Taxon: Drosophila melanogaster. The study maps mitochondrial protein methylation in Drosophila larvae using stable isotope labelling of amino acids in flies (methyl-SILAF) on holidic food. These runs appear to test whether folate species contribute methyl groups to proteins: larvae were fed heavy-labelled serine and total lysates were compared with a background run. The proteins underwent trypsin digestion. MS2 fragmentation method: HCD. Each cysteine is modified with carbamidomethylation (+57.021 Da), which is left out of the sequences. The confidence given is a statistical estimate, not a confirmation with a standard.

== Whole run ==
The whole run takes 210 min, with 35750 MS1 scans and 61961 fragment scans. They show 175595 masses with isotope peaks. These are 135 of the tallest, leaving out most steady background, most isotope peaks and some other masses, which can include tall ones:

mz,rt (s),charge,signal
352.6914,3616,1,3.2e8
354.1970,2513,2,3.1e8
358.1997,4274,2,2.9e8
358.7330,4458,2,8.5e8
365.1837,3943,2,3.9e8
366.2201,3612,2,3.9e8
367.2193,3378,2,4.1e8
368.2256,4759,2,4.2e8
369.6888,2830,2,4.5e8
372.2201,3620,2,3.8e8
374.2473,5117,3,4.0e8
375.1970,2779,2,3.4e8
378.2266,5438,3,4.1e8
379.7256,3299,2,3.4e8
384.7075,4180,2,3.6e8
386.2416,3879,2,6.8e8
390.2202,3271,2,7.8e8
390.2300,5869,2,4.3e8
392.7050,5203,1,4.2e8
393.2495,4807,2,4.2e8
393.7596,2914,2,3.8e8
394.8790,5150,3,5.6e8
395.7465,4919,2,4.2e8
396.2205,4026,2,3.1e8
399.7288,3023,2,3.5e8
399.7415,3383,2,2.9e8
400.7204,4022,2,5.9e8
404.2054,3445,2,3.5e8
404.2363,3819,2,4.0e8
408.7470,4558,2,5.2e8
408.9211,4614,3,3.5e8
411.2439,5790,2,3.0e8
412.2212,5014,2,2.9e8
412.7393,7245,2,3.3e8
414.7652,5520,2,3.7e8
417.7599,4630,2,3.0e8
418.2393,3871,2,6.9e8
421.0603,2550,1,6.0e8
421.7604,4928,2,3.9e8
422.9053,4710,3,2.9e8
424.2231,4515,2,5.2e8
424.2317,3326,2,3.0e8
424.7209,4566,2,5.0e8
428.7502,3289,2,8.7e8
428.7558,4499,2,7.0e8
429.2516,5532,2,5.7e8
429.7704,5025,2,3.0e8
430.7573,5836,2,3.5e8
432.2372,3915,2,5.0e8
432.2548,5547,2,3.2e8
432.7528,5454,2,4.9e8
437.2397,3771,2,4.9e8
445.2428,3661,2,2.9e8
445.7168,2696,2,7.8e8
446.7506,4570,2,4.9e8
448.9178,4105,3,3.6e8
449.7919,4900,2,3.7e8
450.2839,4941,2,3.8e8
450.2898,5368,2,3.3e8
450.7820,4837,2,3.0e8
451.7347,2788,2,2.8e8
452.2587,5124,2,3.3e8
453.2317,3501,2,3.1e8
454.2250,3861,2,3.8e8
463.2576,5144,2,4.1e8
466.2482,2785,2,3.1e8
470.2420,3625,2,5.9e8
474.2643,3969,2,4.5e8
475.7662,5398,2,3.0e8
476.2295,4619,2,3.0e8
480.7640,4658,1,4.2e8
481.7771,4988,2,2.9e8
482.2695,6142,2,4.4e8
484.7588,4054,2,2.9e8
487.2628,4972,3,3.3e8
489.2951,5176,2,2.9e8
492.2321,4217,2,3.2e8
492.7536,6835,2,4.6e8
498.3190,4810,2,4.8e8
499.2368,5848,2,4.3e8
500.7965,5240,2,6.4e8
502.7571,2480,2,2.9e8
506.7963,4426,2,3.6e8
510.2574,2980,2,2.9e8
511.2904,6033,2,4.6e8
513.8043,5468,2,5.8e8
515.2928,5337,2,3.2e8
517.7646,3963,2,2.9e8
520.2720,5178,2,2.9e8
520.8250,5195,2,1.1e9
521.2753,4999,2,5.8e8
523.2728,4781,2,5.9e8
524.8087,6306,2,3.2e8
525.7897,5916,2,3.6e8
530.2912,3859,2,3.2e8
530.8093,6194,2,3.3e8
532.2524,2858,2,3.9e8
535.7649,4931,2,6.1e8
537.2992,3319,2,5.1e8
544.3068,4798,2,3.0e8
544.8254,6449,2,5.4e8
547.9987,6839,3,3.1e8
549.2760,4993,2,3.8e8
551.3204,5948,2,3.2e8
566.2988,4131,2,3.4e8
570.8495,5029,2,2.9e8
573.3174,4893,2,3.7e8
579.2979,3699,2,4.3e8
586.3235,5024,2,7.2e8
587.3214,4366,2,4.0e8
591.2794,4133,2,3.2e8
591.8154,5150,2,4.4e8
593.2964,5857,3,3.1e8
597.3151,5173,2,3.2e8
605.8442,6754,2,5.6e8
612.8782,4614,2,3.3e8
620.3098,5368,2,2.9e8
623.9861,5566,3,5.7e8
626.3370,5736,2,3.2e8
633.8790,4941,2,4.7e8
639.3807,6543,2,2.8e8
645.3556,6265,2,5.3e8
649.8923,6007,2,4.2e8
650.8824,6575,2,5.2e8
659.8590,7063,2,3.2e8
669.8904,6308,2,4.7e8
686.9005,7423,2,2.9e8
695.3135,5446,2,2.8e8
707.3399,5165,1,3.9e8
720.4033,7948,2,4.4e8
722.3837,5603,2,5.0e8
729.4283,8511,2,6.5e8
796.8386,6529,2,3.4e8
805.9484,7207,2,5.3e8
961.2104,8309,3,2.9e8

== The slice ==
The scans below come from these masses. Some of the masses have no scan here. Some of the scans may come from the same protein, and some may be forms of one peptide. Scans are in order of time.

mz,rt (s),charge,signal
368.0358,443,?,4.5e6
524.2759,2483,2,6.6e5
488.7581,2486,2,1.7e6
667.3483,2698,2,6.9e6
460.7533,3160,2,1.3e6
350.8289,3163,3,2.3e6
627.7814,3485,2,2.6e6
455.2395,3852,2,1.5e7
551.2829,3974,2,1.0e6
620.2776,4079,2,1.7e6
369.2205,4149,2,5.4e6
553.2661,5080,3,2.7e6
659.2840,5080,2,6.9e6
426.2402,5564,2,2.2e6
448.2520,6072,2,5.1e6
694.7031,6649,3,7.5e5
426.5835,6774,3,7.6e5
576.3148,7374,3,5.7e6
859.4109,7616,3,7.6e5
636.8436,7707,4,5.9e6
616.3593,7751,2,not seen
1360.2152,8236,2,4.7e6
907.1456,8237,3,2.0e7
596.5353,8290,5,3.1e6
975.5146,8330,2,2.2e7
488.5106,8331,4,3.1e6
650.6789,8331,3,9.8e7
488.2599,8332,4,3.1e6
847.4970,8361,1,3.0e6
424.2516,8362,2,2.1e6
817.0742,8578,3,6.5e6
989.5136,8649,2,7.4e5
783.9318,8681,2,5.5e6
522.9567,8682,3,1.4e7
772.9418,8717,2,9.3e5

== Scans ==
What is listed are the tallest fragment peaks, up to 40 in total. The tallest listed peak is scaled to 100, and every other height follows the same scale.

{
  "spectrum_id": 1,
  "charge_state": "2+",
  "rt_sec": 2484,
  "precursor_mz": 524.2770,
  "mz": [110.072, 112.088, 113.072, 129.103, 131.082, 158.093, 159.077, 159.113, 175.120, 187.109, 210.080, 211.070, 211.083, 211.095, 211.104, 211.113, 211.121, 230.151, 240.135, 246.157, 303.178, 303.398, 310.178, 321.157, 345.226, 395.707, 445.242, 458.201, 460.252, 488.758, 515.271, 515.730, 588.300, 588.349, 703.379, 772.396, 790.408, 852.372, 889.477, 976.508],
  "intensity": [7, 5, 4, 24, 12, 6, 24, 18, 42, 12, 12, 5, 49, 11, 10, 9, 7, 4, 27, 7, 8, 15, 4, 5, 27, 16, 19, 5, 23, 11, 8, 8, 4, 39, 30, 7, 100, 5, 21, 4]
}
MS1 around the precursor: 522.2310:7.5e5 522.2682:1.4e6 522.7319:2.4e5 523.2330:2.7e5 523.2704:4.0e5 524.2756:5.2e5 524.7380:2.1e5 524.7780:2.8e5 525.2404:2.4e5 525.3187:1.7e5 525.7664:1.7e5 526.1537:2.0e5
Best hit: ASVSDKDVAR (confidence 0.99)
Identified fragments: Imm-R-NH3 112.088, a2 131.082, y1-NH3 158.093, b2 159.077, internal SV-CO 159.113, y1 175.120, internal SV 187.109, a3 230.151, b3-H2O 240.135, y2 246.157, y3 345.226, y7++ 395.707, y8++ 445.242, y4 460.252, y9++ 488.758, precursor-H2O++ 515.271, b6 588.300, y5 588.349, y6 703.379, y7-H2O 772.396, y7 790.408, y8 889.477, y9 976.508

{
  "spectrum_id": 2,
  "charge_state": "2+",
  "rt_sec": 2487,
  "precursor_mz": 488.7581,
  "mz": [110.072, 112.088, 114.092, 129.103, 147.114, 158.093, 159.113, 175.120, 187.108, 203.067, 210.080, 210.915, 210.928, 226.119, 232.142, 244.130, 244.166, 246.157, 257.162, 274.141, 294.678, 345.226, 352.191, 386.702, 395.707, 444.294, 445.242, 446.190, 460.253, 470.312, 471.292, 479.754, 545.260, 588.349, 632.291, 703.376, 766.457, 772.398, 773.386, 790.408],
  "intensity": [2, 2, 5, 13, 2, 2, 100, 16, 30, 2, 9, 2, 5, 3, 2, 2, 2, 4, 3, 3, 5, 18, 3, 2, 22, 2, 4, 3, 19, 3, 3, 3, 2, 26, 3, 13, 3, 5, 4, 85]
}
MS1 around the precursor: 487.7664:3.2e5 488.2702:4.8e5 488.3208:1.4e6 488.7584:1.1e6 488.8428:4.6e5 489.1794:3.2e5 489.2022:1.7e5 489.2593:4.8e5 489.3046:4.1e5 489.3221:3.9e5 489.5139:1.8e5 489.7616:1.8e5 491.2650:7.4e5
Against scan 1, the neutral mass is about 71.04 Da lighter. Shared peaks include that scan's y2, y3, y4, y5, y6, y7, y7++ and y8++.
Best hit: SVSDKDVAR (confidence 0.99)
Identified fragments: Imm-R-NH3 112.088, y1-NH3 158.093, a2 159.113, y1 175.120, b2 187.108, internal SD 203.067, internal DK 244.130, y2 246.157, b3 274.141, y5++ 294.678, y3 345.226, y6++ 352.191, y7-H2O++ 386.702, y7++ 395.707, y8++ 445.242, internal SDKD 446.190, y4 460.253, precursor-H2O++ 479.754, y5 588.349, b6 632.291, y6 703.376, y7-H2O 772.398, y7-NH3 773.386, y7 790.408

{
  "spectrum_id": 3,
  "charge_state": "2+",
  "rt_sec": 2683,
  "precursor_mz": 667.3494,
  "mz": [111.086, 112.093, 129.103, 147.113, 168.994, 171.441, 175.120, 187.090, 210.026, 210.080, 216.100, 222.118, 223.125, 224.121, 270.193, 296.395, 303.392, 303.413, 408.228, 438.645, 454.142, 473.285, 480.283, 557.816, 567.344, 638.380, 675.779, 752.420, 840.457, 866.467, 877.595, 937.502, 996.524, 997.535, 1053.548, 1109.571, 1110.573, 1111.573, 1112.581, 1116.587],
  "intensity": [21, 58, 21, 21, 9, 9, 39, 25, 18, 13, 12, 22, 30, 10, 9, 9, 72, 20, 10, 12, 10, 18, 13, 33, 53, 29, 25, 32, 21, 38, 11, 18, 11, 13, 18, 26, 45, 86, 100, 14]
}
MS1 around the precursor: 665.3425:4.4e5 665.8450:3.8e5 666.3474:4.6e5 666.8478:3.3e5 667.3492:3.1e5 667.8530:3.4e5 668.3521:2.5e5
Best hit: unknown

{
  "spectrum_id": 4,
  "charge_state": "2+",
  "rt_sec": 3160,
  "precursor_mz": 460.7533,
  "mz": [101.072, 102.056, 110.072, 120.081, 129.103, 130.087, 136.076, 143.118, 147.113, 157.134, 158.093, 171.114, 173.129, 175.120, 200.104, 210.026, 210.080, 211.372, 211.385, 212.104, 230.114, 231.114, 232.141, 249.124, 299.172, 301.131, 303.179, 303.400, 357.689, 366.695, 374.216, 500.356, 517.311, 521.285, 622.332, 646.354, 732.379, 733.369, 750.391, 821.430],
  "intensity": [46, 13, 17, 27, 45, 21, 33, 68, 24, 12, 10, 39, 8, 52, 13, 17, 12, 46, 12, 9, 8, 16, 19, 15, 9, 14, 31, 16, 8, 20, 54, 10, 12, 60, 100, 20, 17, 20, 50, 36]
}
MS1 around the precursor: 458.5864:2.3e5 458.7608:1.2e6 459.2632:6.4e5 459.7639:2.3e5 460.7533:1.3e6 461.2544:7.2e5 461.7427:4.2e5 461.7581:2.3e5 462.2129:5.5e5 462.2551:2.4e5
Best hit: VAQTFAAGR (confidence 0.99)
Identified fragments: Imm-Q 101.072, Imm-F 120.081, a2 143.118, y1-NH3 158.093, b2 171.114, y1 175.120, internal AQ 200.104, internal QT-H2O 212.104, internal QT 230.114, internal TF-H2O 231.114, y2 232.141, internal TF 249.124, b3 299.172, y3 303.179, y7-H2O++ 366.695, y4 374.216, y5 521.285, y6 622.332, y7-H2O 732.379, y7-NH3 733.369, y7 750.391, y8 821.430

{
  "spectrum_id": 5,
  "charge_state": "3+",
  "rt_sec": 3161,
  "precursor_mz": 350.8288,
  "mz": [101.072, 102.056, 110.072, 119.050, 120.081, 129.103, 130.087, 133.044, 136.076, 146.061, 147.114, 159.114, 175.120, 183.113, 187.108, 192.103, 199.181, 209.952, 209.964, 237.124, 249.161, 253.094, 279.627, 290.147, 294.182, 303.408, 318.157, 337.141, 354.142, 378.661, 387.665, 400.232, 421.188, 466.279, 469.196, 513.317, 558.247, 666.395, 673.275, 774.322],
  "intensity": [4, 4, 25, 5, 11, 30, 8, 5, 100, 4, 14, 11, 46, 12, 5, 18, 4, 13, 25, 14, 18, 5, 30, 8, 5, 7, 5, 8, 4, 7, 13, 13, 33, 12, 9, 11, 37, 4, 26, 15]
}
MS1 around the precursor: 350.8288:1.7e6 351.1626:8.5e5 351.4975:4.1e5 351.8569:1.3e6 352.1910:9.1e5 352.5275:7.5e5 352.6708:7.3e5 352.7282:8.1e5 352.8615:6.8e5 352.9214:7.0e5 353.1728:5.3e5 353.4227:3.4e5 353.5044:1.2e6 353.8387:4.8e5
Best hit: LYTDHMDR (confidence 0.99)
Identified fragments: Imm-H 110.072, Imm-Y 136.076, y1 175.120, a2 249.161, internal DH 253.094, y4++ 279.627, y2 290.147, y5++ 337.141, internal TDH 354.142, y6-H2O++ 378.661, y6++ 387.665, y3 421.188, y7++ 469.196, y4 558.247, y5 673.275, y6 774.322

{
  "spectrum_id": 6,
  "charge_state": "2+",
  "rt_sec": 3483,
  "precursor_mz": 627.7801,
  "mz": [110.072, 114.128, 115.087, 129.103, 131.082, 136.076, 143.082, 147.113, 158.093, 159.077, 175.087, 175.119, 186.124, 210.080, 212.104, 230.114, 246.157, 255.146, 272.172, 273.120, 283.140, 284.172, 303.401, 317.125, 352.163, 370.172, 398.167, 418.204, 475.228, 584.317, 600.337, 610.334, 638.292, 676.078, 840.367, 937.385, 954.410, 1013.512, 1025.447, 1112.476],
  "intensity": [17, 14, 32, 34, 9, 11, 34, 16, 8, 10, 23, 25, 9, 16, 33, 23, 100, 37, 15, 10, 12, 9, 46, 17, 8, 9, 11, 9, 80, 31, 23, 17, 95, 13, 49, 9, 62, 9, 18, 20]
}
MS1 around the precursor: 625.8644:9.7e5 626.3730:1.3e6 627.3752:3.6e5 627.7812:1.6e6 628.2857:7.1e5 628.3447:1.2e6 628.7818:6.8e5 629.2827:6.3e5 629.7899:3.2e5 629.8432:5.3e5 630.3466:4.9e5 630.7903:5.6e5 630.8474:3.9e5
Best hit: AASANW(+15.99)YGGDAR (confidence 0.90)
Identified fragments: a2 115.087, internal AS-CO 131.082, Imm-Y 136.076, b2 143.082, y1-NH3 158.093, internal AS 159.077, y1 175.119, b3-H2O 212.104, b3 230.114, y2 246.157, internal SAN 273.120, b4-H2O 283.140, internal NW(+15.99) 317.125, b5-NH3 398.167, y4 418.204, y5 475.228, y6 638.292, y7 840.367, y8-NH3 937.385, y8 954.410, y9 1025.447, y10 1112.476

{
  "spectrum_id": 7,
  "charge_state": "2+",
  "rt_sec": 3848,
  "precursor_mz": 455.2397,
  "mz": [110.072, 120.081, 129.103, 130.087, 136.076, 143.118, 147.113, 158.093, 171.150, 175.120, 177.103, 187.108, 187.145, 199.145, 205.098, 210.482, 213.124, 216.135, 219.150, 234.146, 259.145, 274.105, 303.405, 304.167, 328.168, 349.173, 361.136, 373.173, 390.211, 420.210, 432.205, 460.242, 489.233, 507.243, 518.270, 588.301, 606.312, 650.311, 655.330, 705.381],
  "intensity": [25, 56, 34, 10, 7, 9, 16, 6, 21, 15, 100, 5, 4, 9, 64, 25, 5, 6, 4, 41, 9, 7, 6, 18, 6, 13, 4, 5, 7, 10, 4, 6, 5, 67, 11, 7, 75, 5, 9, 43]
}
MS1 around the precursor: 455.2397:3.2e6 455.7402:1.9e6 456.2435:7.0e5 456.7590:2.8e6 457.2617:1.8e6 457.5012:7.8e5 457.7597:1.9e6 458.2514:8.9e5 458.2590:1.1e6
Best hit: GFVVSADSK (confidence 0.99)
Identified fragments: Imm-F 120.081, y1-H2O 129.103, y1-NH3 130.087, y1 147.113, internal VV-CO 171.150, a2 177.103, internal VS 187.108, internal VV 199.145, b2 205.098, y2-H2O 216.135, y2 234.146, internal SAD 274.105, b3 304.167, y3 349.173, internal SADS 361.136, internal VSAD 373.173, y4 420.210, y5-H2O 489.233, y5 507.243, y6-H2O 588.301, y6 606.312, y7 705.381

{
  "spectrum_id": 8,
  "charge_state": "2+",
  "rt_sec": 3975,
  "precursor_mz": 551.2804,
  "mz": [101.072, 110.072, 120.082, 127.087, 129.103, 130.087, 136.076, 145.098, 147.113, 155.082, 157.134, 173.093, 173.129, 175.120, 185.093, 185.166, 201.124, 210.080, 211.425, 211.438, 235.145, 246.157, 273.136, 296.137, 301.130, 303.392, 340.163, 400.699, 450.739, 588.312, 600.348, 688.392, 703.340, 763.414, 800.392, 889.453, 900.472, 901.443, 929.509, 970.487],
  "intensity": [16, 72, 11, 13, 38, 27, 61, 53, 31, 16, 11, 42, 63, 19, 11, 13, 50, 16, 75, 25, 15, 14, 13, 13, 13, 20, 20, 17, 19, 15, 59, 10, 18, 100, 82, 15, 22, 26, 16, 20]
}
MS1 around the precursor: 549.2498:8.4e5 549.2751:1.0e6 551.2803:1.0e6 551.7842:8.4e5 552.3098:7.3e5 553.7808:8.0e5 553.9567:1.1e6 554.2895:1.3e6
Best hit: SITPDENLGR (confidence 0.99)
Identified fragments: a2 173.129, y1 175.120, b2 201.124, y7++ 400.699, y5 588.312, y6 703.340, y7 800.392, y8 901.443

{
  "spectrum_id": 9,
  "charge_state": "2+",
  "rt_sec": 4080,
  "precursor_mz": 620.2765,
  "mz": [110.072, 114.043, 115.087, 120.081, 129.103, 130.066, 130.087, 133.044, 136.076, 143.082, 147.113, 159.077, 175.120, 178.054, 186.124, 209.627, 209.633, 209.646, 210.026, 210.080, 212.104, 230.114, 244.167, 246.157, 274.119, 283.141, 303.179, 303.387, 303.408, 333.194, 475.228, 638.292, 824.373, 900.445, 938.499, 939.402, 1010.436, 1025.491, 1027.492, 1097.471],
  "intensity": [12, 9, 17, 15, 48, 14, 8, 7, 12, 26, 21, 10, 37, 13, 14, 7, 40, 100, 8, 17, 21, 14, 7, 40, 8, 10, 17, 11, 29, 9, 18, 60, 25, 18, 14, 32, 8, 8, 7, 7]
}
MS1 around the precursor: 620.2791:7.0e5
Compared with scan 6, this peptide measures about 15.01 Da lighter. Shared peaks include that scan's b2, b3, y1, y2, y5 and y6. Shifted by that mass: scan 6's y8 to 939.402, y9 to 1010.436, y10 to 1097.471.
Best hit: AASAN(+0.98)WYGGDAR (confidence 0.99)
Identified fragments: a2 115.087, Imm-Y 136.076, b2 143.082, internal AS 159.077, y1 175.120, b3-H2O 212.104, b3 230.114, y2 246.157, b4-H2O 283.141, y5 475.228, y6 638.292, y7 824.373, y8 939.402, y9 1010.436, y10 1097.471

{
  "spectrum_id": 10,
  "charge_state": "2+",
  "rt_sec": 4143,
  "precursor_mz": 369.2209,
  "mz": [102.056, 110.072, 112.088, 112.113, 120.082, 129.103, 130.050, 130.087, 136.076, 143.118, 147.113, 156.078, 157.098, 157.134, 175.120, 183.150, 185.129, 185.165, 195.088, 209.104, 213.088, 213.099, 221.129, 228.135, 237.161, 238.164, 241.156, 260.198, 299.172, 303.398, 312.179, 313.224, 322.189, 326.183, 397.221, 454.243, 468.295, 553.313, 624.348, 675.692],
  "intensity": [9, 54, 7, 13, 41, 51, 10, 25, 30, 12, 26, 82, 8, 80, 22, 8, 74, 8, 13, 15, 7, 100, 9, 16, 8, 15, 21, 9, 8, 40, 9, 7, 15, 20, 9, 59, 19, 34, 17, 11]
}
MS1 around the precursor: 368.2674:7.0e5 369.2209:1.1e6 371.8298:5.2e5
Best hit: LAVGAIGH (confidence 0.99)
Identified fragments: Imm-H 110.072, internal VG-CO 129.103, y1 156.078, internal VG 157.098, a2 157.134, b2 185.129, y2-H2O 195.088, y2 213.099, internal AVG 228.135, internal AVGA 299.172, y3 326.183, y4 397.221, y5 454.243, y6 553.313, y7 624.348

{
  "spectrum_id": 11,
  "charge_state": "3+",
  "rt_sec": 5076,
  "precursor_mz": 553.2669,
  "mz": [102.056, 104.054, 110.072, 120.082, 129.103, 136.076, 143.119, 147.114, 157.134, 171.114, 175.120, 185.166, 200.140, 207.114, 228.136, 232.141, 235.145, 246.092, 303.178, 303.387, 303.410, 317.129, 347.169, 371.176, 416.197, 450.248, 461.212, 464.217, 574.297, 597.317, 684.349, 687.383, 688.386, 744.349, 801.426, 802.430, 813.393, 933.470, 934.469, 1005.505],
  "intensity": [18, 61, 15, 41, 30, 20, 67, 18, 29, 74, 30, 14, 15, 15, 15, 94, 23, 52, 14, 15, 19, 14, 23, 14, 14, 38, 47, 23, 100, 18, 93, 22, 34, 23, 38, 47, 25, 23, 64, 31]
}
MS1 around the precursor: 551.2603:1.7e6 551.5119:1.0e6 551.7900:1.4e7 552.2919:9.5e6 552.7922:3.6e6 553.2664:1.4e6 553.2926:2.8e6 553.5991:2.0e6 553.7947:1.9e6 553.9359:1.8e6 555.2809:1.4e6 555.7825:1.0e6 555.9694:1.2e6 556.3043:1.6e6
Best hit: ALRECNTESFFQR (confidence 0.99)
Identified fragments: Imm-E 102.056, Imm-F 120.082, a2 157.134, y1 175.120, y2 303.178, y3 450.248, y4 597.317, y5 684.349, b6 744.349, y6 813.393

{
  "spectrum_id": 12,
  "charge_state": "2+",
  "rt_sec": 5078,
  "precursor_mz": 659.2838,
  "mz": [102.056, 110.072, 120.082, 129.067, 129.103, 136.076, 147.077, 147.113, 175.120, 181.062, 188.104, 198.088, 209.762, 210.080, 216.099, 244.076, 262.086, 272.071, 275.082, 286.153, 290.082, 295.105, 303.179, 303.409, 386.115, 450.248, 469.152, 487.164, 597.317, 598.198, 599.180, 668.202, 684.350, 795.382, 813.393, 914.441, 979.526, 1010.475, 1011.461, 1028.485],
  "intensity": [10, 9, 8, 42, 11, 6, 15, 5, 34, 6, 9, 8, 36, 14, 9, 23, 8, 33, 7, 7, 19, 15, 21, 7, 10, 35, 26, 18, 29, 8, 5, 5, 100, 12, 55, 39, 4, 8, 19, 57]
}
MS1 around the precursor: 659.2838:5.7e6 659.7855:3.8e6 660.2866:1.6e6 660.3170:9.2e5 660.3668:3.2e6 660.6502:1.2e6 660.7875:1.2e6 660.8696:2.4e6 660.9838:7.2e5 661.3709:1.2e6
Compared with scan 11, this peptide measures about 340.23 Da lighter. The peaks in common include scan 11's y1, y2, y3, y4, y5 and y6.
Best hit: ECNTESFFQR (confidence 0.99)
Identified fragments: a1 102.056, Imm-F 120.082, y1 175.120, internal NT-CO 188.104, internal NT-H2O 198.088, internal NT 216.099, a2 262.086, b2-H2O 272.071, internal CN 275.082, y2-NH3 286.153, b2 290.082, y2 303.179, b3-H2O 386.115, y3 450.248, b4-H2O 487.164, y4 597.317, y5 684.350, y6-H2O 795.382, y6 813.393, y7 914.441, y8-H2O 1010.475, y8-NH3 1011.461, y8 1028.485

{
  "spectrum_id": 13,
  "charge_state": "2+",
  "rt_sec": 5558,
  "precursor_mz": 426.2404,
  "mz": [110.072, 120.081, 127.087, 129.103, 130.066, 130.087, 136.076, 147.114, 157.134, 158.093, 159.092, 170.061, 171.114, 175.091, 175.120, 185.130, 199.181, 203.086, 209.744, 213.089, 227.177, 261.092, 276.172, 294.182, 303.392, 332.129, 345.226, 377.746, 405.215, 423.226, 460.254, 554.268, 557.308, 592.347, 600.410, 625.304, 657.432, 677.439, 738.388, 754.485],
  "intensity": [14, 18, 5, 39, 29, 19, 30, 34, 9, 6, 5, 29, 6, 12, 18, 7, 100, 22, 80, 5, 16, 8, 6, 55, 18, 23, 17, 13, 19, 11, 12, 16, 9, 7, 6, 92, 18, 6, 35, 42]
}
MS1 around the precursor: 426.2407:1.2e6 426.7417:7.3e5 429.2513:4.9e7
Best hit: IIAMEFK (confidence 0.99)
Identified fragments: Imm-F 120.081, y1-H2O 129.103, y1-NH3 130.087, y1 147.114, internal IA-CO 157.134, internal AM-CO 175.091, internal IA 185.130, a2 199.181, internal AM 203.086, b2 227.177, internal ME 261.092, y2-H2O 276.172, y2 294.182, internal AME 332.129, y3-H2O 405.215, y3 423.226, y4 554.268, y5 625.304, y6 738.388

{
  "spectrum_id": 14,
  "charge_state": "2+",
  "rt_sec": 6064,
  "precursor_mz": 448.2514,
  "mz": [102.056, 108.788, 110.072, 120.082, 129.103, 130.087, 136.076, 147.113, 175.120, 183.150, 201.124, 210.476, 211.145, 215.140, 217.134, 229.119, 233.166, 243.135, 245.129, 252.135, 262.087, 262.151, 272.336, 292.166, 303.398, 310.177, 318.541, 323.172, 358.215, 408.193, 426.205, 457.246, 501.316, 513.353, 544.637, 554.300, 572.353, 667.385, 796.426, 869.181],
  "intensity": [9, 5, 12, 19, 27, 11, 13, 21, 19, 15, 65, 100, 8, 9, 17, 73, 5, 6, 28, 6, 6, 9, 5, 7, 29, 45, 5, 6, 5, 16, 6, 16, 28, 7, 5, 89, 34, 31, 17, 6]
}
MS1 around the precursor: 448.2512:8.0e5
Best hit: VEIPFYK (confidence 0.99)
Identified fragments: Imm-E 102.056, Imm-F 120.082, y1-H2O 129.103, y1-NH3 130.087, Imm-Y 136.076, y1 147.113, internal IP-CO 183.150, a2 201.124, internal IP 211.145, internal EI-CO 215.140, internal PF-CO 217.134, b2 229.119, internal EI 243.135, internal PF 245.129, y2-H2O 292.166, y2 310.177, internal IPF 358.215, internal PFY 408.193, y3 457.246, y4 554.300, y5 667.385, y6 796.426

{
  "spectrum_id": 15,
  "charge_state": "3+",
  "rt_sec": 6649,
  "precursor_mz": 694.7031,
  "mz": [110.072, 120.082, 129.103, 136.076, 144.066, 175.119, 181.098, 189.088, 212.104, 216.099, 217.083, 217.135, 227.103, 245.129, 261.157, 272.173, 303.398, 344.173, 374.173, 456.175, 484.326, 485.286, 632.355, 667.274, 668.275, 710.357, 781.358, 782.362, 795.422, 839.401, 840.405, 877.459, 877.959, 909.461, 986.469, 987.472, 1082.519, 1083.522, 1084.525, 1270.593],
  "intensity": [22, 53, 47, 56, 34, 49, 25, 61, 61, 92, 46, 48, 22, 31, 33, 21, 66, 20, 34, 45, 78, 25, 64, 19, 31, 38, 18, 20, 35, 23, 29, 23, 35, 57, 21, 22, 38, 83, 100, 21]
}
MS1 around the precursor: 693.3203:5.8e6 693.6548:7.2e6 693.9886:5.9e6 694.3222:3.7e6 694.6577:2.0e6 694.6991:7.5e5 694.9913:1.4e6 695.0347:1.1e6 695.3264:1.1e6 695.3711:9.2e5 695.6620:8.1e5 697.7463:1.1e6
Best hit: TNLPPYNHFTQIGDPVLR (confidence 0.60)
Identified fragments: Imm-H 110.072, Imm-F 120.082, Imm-Y 136.076, y1 175.119, b2 216.099, y4 484.326, b15-H2O++ 839.401, y15++ 877.459, y15++ iso1 877.959, b9 1084.525

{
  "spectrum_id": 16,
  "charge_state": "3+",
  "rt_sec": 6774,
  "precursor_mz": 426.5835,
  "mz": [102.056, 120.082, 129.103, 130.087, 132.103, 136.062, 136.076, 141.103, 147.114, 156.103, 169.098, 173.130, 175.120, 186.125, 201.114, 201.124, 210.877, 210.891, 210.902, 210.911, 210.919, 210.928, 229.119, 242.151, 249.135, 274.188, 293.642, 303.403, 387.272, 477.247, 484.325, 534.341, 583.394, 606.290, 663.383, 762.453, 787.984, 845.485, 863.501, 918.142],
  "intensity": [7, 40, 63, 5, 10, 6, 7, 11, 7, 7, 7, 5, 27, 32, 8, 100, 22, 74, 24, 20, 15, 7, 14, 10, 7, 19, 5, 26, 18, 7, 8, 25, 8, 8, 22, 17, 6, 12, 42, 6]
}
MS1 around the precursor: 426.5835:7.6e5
Best hit: DIGKTVEFLVR via the M+1 peak (confidence 0.99)
Identified fragments: Imm-E 102.056, Imm-F 120.082, y1 175.120, internal GK 186.125, a2 201.124, b2 229.119, y2 274.188, y3 387.272, y4 534.341, y5 663.383, y6 762.453, y7-H2O 845.485, y7 863.501

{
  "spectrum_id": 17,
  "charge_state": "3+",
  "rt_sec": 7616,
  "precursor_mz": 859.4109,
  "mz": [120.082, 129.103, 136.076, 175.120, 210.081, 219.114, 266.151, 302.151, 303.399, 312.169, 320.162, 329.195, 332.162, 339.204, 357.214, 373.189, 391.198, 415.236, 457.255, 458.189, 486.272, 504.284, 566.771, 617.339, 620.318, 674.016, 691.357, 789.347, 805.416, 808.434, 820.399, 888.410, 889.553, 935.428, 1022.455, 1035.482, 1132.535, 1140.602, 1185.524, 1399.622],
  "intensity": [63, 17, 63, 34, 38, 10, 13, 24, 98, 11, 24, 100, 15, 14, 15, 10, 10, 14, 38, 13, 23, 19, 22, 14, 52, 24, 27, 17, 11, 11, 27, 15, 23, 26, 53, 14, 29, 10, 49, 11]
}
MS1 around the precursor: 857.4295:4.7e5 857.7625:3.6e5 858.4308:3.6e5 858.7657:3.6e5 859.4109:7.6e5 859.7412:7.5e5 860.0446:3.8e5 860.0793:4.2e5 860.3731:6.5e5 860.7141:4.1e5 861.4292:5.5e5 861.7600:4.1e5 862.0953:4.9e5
Best hit: AFTLAPFSPSSADVYSDEAYQPGR (confidence 0.99)
Identified fragments: Imm-F 120.082, Imm-Y 136.076, y1 175.120, b2 219.114, b3-H2O 302.151, y3-NH3 312.169, b3 320.162, y3 329.195, internal PFS 332.162, b4-H2O 415.236, y4 457.255, internal PSSAD 458.189, b5-H2O 486.272, b5 504.284, y5 620.318, y6 691.357, y7 820.399, y8 935.428, y9 1022.455, y10 1185.524, y12 1399.622

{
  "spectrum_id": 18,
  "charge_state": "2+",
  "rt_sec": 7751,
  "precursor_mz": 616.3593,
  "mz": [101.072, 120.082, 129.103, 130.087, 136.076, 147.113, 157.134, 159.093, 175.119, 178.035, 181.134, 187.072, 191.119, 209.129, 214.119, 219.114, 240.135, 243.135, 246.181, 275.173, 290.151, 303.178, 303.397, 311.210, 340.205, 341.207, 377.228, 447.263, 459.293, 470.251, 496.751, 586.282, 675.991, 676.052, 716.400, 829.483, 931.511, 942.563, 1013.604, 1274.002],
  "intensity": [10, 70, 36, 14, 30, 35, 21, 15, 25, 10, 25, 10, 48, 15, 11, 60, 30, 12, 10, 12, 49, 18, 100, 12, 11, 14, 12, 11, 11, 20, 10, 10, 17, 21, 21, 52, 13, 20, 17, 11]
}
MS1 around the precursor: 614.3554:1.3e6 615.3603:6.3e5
Best hit: AFAILEQALGAK (confidence 0.99)
Identified fragments: Imm-Q 101.072, Imm-F 120.082, y1-H2O 129.103, y1-NH3 130.087, y1 147.113, a2 191.119, b2 219.114, internal LE 243.135, y3 275.173, b3 290.151, y5 459.293, y7 716.400, y8 829.483, y9 942.563, y10 1013.604

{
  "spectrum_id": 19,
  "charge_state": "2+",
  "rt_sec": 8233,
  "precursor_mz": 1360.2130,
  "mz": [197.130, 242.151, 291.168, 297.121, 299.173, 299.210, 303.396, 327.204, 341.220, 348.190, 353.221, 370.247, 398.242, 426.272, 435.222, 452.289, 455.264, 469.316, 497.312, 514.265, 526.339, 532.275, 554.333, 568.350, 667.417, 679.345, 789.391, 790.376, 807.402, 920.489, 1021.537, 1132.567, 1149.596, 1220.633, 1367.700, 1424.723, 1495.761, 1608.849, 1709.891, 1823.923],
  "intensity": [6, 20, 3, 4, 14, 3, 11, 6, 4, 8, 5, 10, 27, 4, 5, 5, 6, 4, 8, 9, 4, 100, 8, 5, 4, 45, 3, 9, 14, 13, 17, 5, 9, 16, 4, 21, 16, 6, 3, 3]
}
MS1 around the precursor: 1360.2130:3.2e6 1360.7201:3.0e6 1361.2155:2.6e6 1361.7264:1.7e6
Best hit: AAVVGVGIDNNTLAGFAQTLQFPSGGSK (confidence 0.99)
Identified fragments: b3 242.151, y3 291.168, internal AVVG 327.204, b4 341.220, y4 348.190, a5 370.247, b5 398.242, y5 435.222, a6 469.316, b6 497.312, y6-H2O 514.265, a7 526.339, y6 532.275, b7 554.333, b8 667.417, y7 679.345, y8-H2O 789.391, y8-NH3 790.376, y8 807.402, y9 920.489, y10 1021.537, y11-NH3 1132.567, y11 1149.596, y12 1220.633, y13 1367.700, y14 1424.723, y15 1495.761, y16 1608.849, y17 1709.891, y18 1823.923

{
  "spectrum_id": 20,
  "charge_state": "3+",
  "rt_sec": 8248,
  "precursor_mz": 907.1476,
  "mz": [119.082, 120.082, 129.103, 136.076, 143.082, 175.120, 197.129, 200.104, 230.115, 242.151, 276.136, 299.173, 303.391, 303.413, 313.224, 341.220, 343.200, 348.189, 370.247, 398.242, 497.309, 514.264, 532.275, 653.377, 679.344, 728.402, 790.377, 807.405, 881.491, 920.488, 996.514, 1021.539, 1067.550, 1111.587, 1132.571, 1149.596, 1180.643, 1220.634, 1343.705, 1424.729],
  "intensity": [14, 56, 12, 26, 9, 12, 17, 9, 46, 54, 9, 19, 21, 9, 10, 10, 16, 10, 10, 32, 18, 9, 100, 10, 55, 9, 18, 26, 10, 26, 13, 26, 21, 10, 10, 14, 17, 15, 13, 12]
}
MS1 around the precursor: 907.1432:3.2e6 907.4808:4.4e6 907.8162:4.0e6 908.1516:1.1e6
Same neutral mass as scan 19, in a different charge state and at about the same time. The peaks in common include scan 19's y6, y7, y8, y9, y10, y11, y12 and y14.
Best hit: AAVVGVGIDNNTLAGFAQTLQFPSGGSK (confidence 0.99)
Identified fragments: Imm-F 120.082, y1-H2O 129.103, b2 143.082, internal AQ 200.104, internal QT 230.115, b3 242.151, internal QF 276.136, a4 313.224, b4 341.220, internal QTL 343.200, y4 348.189, a5 370.247, b5 398.242, b6 497.309, y6-H2O 514.264, y6 532.275, y7 679.344, y8-NH3 790.377, y8 807.405, y9 920.488, y10 1021.539, b12 1111.587, y11-NH3 1132.571, y11 1149.596, y12 1220.634, y14 1424.729

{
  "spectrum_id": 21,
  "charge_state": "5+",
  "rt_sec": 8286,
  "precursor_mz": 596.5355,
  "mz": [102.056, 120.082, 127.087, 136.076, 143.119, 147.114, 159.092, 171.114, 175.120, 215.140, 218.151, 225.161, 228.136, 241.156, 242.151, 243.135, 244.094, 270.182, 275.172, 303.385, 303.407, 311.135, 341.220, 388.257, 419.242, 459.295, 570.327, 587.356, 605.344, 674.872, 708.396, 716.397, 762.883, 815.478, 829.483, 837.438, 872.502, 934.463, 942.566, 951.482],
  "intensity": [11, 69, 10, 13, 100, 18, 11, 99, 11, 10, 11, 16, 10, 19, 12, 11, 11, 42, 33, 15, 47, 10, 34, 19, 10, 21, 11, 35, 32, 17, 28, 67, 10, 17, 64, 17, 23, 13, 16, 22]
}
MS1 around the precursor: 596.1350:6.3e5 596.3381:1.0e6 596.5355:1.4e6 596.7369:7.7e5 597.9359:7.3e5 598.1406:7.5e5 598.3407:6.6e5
Best hit: AVVAVAGQGAAASNHKEALAFAILEQALGAK via the M+2 peak (confidence 0.85)
Identified fragments: Imm-E 102.056, Imm-F 120.082, a2 143.119, y1 147.114, b2 171.114, internal LE-CO 215.140, y2 218.151, internal VAG 228.136, internal AVA 242.151, internal LE 243.135, b3 270.182, y3 275.172, b4 341.220, y4 388.257, y5 459.295, y6-NH3 570.327, y6 587.356, y7 716.397, y8 829.483, y9 942.566

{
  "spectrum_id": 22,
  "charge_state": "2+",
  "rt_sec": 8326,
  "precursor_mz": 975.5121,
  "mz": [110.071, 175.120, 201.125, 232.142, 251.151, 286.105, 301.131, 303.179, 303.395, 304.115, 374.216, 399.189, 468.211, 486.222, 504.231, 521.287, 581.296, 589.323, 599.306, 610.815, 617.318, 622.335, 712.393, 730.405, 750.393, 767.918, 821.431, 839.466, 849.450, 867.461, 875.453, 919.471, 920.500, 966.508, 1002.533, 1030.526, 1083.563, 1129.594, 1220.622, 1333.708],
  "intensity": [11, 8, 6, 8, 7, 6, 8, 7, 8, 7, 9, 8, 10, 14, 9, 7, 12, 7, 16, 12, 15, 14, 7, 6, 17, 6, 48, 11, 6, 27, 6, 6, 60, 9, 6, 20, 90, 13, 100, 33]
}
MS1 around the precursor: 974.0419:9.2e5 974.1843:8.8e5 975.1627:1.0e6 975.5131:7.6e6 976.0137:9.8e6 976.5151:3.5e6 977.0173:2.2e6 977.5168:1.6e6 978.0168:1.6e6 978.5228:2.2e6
Compared with scan 4, the neutral mass is about 1029.52 Da heavier. Shared peaks include that scan's y1, y2, y3, y4, y5, y6, y7 and y8.
Best hit: LSSESLLHYVAQTFAAGR (confidence 0.99)
Identified fragments: Imm-H 110.071, y1 175.120, b2 201.125, y2 232.142, internal LH 251.151, internal SSE-H2O 286.105, internal HY 301.131, y3 303.179, internal SSE 304.115, y4 374.216, b4-H2O 399.189, b5-H2O 486.222, b5 504.231, y5 521.287, a6 589.323, b6-H2O 599.306, y11++ 610.815, b6 617.318, y6 622.335, b7-H2O 712.393, b7 730.405, y7 750.393, y8 821.431, a8 839.466, b8-H2O 849.450, b8 867.461, y16++ 875.453, y9 920.500, precursor-H2O++ 966.508, a9 1002.533, b9 1030.526, y10 1083.563, b10 1129.594, y11 1220.622, y12 1333.708

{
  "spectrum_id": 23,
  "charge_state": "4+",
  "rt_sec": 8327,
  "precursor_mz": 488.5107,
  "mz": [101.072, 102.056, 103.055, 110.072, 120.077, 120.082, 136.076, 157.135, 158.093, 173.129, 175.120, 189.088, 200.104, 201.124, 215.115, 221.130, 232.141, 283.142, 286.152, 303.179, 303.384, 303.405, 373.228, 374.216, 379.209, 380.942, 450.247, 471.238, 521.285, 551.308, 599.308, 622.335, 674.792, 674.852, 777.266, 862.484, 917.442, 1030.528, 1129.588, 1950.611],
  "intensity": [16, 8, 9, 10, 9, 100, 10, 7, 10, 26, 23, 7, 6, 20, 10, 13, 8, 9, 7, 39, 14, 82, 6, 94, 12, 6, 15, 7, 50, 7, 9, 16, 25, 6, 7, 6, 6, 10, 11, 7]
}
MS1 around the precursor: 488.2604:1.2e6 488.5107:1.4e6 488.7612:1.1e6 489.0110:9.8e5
Best hit: LSSESLLHYVAQTFAAGR via the M+1 peak (confidence 0.99)
Identified fragments: Imm-Q 101.072, Imm-E 102.056, Imm-H 110.072, Imm-F 120.082, Imm-Y 136.076, y1-NH3 158.093, a2 173.129, y1 175.120, internal AQ 200.104, b2 201.124, y2-NH3 215.115, y2 232.141, y3-NH3 286.152, y3 303.179, y4 374.216, internal HYVA 471.238, y5 521.285, b6-H2O 599.308, y6 622.335, b9 1030.528, b10 1129.588

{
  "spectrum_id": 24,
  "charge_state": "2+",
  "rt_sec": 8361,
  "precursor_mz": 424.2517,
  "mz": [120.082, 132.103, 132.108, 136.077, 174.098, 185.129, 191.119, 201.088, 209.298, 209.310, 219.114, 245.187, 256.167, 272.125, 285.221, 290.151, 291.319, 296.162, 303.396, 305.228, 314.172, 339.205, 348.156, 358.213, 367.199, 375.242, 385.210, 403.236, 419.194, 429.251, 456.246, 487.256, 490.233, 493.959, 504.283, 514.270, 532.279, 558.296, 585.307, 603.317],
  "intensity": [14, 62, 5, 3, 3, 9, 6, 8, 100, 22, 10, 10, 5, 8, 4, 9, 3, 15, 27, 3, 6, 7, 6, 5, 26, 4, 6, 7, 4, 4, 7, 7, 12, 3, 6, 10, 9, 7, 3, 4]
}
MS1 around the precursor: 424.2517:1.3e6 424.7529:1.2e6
Best hit: EALAFAIL (confidence 0.99)
Identified fragments: Imm-F 120.082, y1 132.103, b2 201.088, y2 245.187, internal ALA 256.167, internal AFA 290.151, b3-H2O 296.162, b3 314.172, b4-H2O 367.199, b4 385.210, internal ALAF 403.236, a5 504.283, b5-H2O 514.270, b5 532.279, b6-H2O 585.307, b6 603.317

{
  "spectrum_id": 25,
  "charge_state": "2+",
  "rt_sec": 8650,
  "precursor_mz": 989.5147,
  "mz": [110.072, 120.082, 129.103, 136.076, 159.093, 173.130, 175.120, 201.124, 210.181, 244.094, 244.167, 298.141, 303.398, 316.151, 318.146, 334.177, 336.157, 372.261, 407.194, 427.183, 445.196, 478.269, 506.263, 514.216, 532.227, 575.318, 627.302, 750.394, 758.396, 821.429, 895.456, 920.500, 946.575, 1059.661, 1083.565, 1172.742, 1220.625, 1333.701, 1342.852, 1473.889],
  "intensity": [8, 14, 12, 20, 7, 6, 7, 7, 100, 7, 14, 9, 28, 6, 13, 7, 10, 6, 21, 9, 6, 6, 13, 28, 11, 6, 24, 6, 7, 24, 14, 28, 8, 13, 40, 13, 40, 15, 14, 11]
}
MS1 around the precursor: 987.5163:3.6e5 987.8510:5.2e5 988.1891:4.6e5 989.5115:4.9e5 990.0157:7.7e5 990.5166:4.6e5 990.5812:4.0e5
Compared with scan 22, the neutral mass is about 28.01 Da heavier. The peaks in common include that scan's y1, y7, y8, y9, y10, y11 and y12. Shifted by that mass: that scan's b5 to 532.227, b7 to 758.396, b8 to 895.456.
Best hit: (+27.99)-LSSESLLHYVAQTFAAGR (confidence 0.60) / LSS(+27.99)ESLLHYVAQTFAAGR (confidence 0.30)
Same sequence; the site is what is uncertain.
Identified fragments, assuming the first: Imm-H 110.072, Imm-F 120.082, Imm-Y 136.076, y1 175.120, a2 201.124, b3-H2O 298.141, b3 316.151, internal YVA 334.177, b4-H2O 427.183, b4 445.196, b5-H2O 514.216, b5 532.227, b6-H2O 627.302, y7 750.394, b7 758.396, y8 821.429, b8 895.456, y9 920.500, y10 1083.565, y11 1220.625, y12 1333.701

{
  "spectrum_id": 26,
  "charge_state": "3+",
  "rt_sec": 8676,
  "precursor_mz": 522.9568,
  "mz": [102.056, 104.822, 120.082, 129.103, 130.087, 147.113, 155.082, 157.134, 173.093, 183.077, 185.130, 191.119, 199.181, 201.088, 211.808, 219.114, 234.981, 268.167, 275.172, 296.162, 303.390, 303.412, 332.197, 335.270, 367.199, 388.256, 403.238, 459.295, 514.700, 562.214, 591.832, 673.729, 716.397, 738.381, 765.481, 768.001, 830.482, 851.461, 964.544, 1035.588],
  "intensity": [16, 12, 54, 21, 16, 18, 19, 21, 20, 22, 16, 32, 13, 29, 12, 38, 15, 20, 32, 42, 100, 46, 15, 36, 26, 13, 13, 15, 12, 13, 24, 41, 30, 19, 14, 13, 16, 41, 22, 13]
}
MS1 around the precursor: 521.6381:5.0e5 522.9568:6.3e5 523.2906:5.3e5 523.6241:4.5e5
Relative to scan 18, this peptide measures about 335.14 Da heavier. Shared peaks include that scan's y1, y3 and y5.
Best hit: EALAFAILEQALGAK with a sodium ion in place of a proton (+21.982 Da); the site is not settled (confidence 0.90)
Identified fragments: a1 102.056, Imm-F 120.082, y1-H2O 129.103, y1-NH3 130.087, y1 147.113, internal AL-CO 157.134, a2 173.093, b2-H2O 183.077, internal AL 185.130, internal AF-CO 191.119, b2 201.088, internal AF 219.114, y3 275.172, b3-H2O 296.162, internal LAF 332.197, b4-H2O 367.199, y4 388.256, internal ALAF 403.238, y5 459.295, y11++ 591.832, b7 716.397, y7 738.381, y8 851.461, y9 964.544, y10 1035.588

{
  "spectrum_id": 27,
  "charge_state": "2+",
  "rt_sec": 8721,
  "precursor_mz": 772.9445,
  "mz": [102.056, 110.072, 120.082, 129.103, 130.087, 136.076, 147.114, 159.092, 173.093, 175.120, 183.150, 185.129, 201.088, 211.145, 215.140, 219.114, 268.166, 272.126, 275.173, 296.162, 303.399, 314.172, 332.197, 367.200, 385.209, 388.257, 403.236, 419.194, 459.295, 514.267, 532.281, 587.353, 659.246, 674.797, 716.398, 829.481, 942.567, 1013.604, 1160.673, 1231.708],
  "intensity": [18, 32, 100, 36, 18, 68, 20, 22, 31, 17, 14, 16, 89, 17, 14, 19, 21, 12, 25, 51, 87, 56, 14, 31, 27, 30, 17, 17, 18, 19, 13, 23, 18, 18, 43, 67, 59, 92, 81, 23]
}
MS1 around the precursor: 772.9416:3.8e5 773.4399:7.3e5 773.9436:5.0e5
Compared with scan 26, the neutral mass is about 21.97 Da lighter. The peaks in common include scan 26's b2, b7, y1, y3, y4 and y5. Shifted by that mass: that scan's y9 to 942.567, y10 to 1013.604.
Best hit: EALAFAILEQALGAK (confidence 0.99)
Identified fragments: a1 102.056, Imm-F 120.082, y1-H2O 129.103, y1-NH3 130.087, y1 147.114, a2 173.093, internal AL 185.129, b2 201.088, internal AF 219.114, y3 275.173, b3-H2O 296.162, b3 314.172, internal LAF 332.197, b4-H2O 367.200, b4 385.209, y4 388.257, internal ALAF 403.236, y5 459.295, b5-H2O 514.267, b5 532.281, y6 587.353, b7 716.398, b8 829.481, y9 942.567, y10 1013.604, y11 1160.673, y12 1231.708

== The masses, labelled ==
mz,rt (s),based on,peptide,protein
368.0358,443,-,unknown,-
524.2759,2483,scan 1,ASVSDKDVAR,UQCR-C2
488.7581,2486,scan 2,SVSDKDVAR,UQCR-C2
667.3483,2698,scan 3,unknown,-
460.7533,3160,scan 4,VAQTFAAGR,UQCR-C2
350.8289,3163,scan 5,LYTDHMDR,Peptide deformylase (Q9VGY2)
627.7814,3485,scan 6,AASANW(+15.99)YGGDAR,UQCR-C2
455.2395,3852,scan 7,GFVVSADSK,UQCR-C2
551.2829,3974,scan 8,SITPDENLGR,asrij
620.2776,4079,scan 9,AASAN(+0.98)WYGGDAR,UQCR-C2
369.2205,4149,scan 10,LAVGAIGH,UQCR-C2
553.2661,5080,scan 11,ALRECNTESFFQR,asrij
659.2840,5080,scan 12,ECNTESFFQR,asrij
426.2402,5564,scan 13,IIAMEFK,Peptide deformylase (Q9VGY2)
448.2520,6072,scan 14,VEIPFYK,Peptide deformylase (Q9VGY2)
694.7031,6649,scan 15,TNLPPYNHFTQIGDPVLR (uncertain),"Peptide deformylase (Q9VGY2), if the peptide is right"
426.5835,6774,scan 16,DIGKTVEFLVR via the M+1 peak,UQCR-C2
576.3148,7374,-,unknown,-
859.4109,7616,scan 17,AFTLAPFSPSSADVYSDEAYQPGR,asrij
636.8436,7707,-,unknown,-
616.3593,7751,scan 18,AFAILEQALGAK,UQCR-C2
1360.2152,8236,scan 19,AAVVGVGIDNNTLAGFAQTLQFPSGGSK,UQCR-C2
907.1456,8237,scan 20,AAVVGVGIDNNTLAGFAQTLQFPSGGSK,UQCR-C2
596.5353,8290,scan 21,AVVAVAGQGAAASNHKEALAFAILEQALGAK via the M+2 peak,UQCR-C2
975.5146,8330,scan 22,LSSESLLHYVAQTFAAGR,UQCR-C2
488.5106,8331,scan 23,LSSESLLHYVAQTFAAGR via the M+1 peak,UQCR-C2
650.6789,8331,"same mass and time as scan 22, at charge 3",LSSESLLHYVAQTFAAGR,UQCR-C2
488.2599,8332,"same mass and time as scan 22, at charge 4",LSSESLLHYVAQTFAAGR,UQCR-C2
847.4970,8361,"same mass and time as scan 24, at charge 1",EALAFAIL,UQCR-C2
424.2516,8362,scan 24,EALAFAIL,UQCR-C2
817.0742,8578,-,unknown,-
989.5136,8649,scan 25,(+27.99)-LSSESLLHYVAQTFAAGR (site uncertain),UQCR-C2
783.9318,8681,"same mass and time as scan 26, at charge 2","EALAFAILEQALGAK, carrying a sodium ion in place of a proton (+21.982 Da) at an undetermined site",UQCR-C2
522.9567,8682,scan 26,"EALAFAILEQALGAK and a sodium ion in place of a proton (+21.982 Da), position not fixed by the fragments",UQCR-C2
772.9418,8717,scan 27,EALAFAILEQALGAK,UQCR-C2

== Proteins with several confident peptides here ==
- Scans 1, 2, 4, 6, 7, 9, 10, 16, 18, 19, 20, 21, 22, 23, 24, 25, 26 and 27: 13 peptides of AT02348p (UQCR-C2, Q9VV75). These scans cover residues 191-248, 256-286, 326-345, 350-359 and 422-429 of its 440 residues.
- Scans 5, 13 and 14: 3 peptides of Peptide deformylase (CG6482, Q9VGY2). These scans cover residues 106-112, 207-214 and 232-238 of its 238 residues. Scan 15 may belong here too.
- Scans 8, 11, 12 and 17: 4 peptides of OCIA domain-containing protein 1 (asrij, Q9W1X9). These scans cover residues 32-44 and 124-157 of its 257 residues.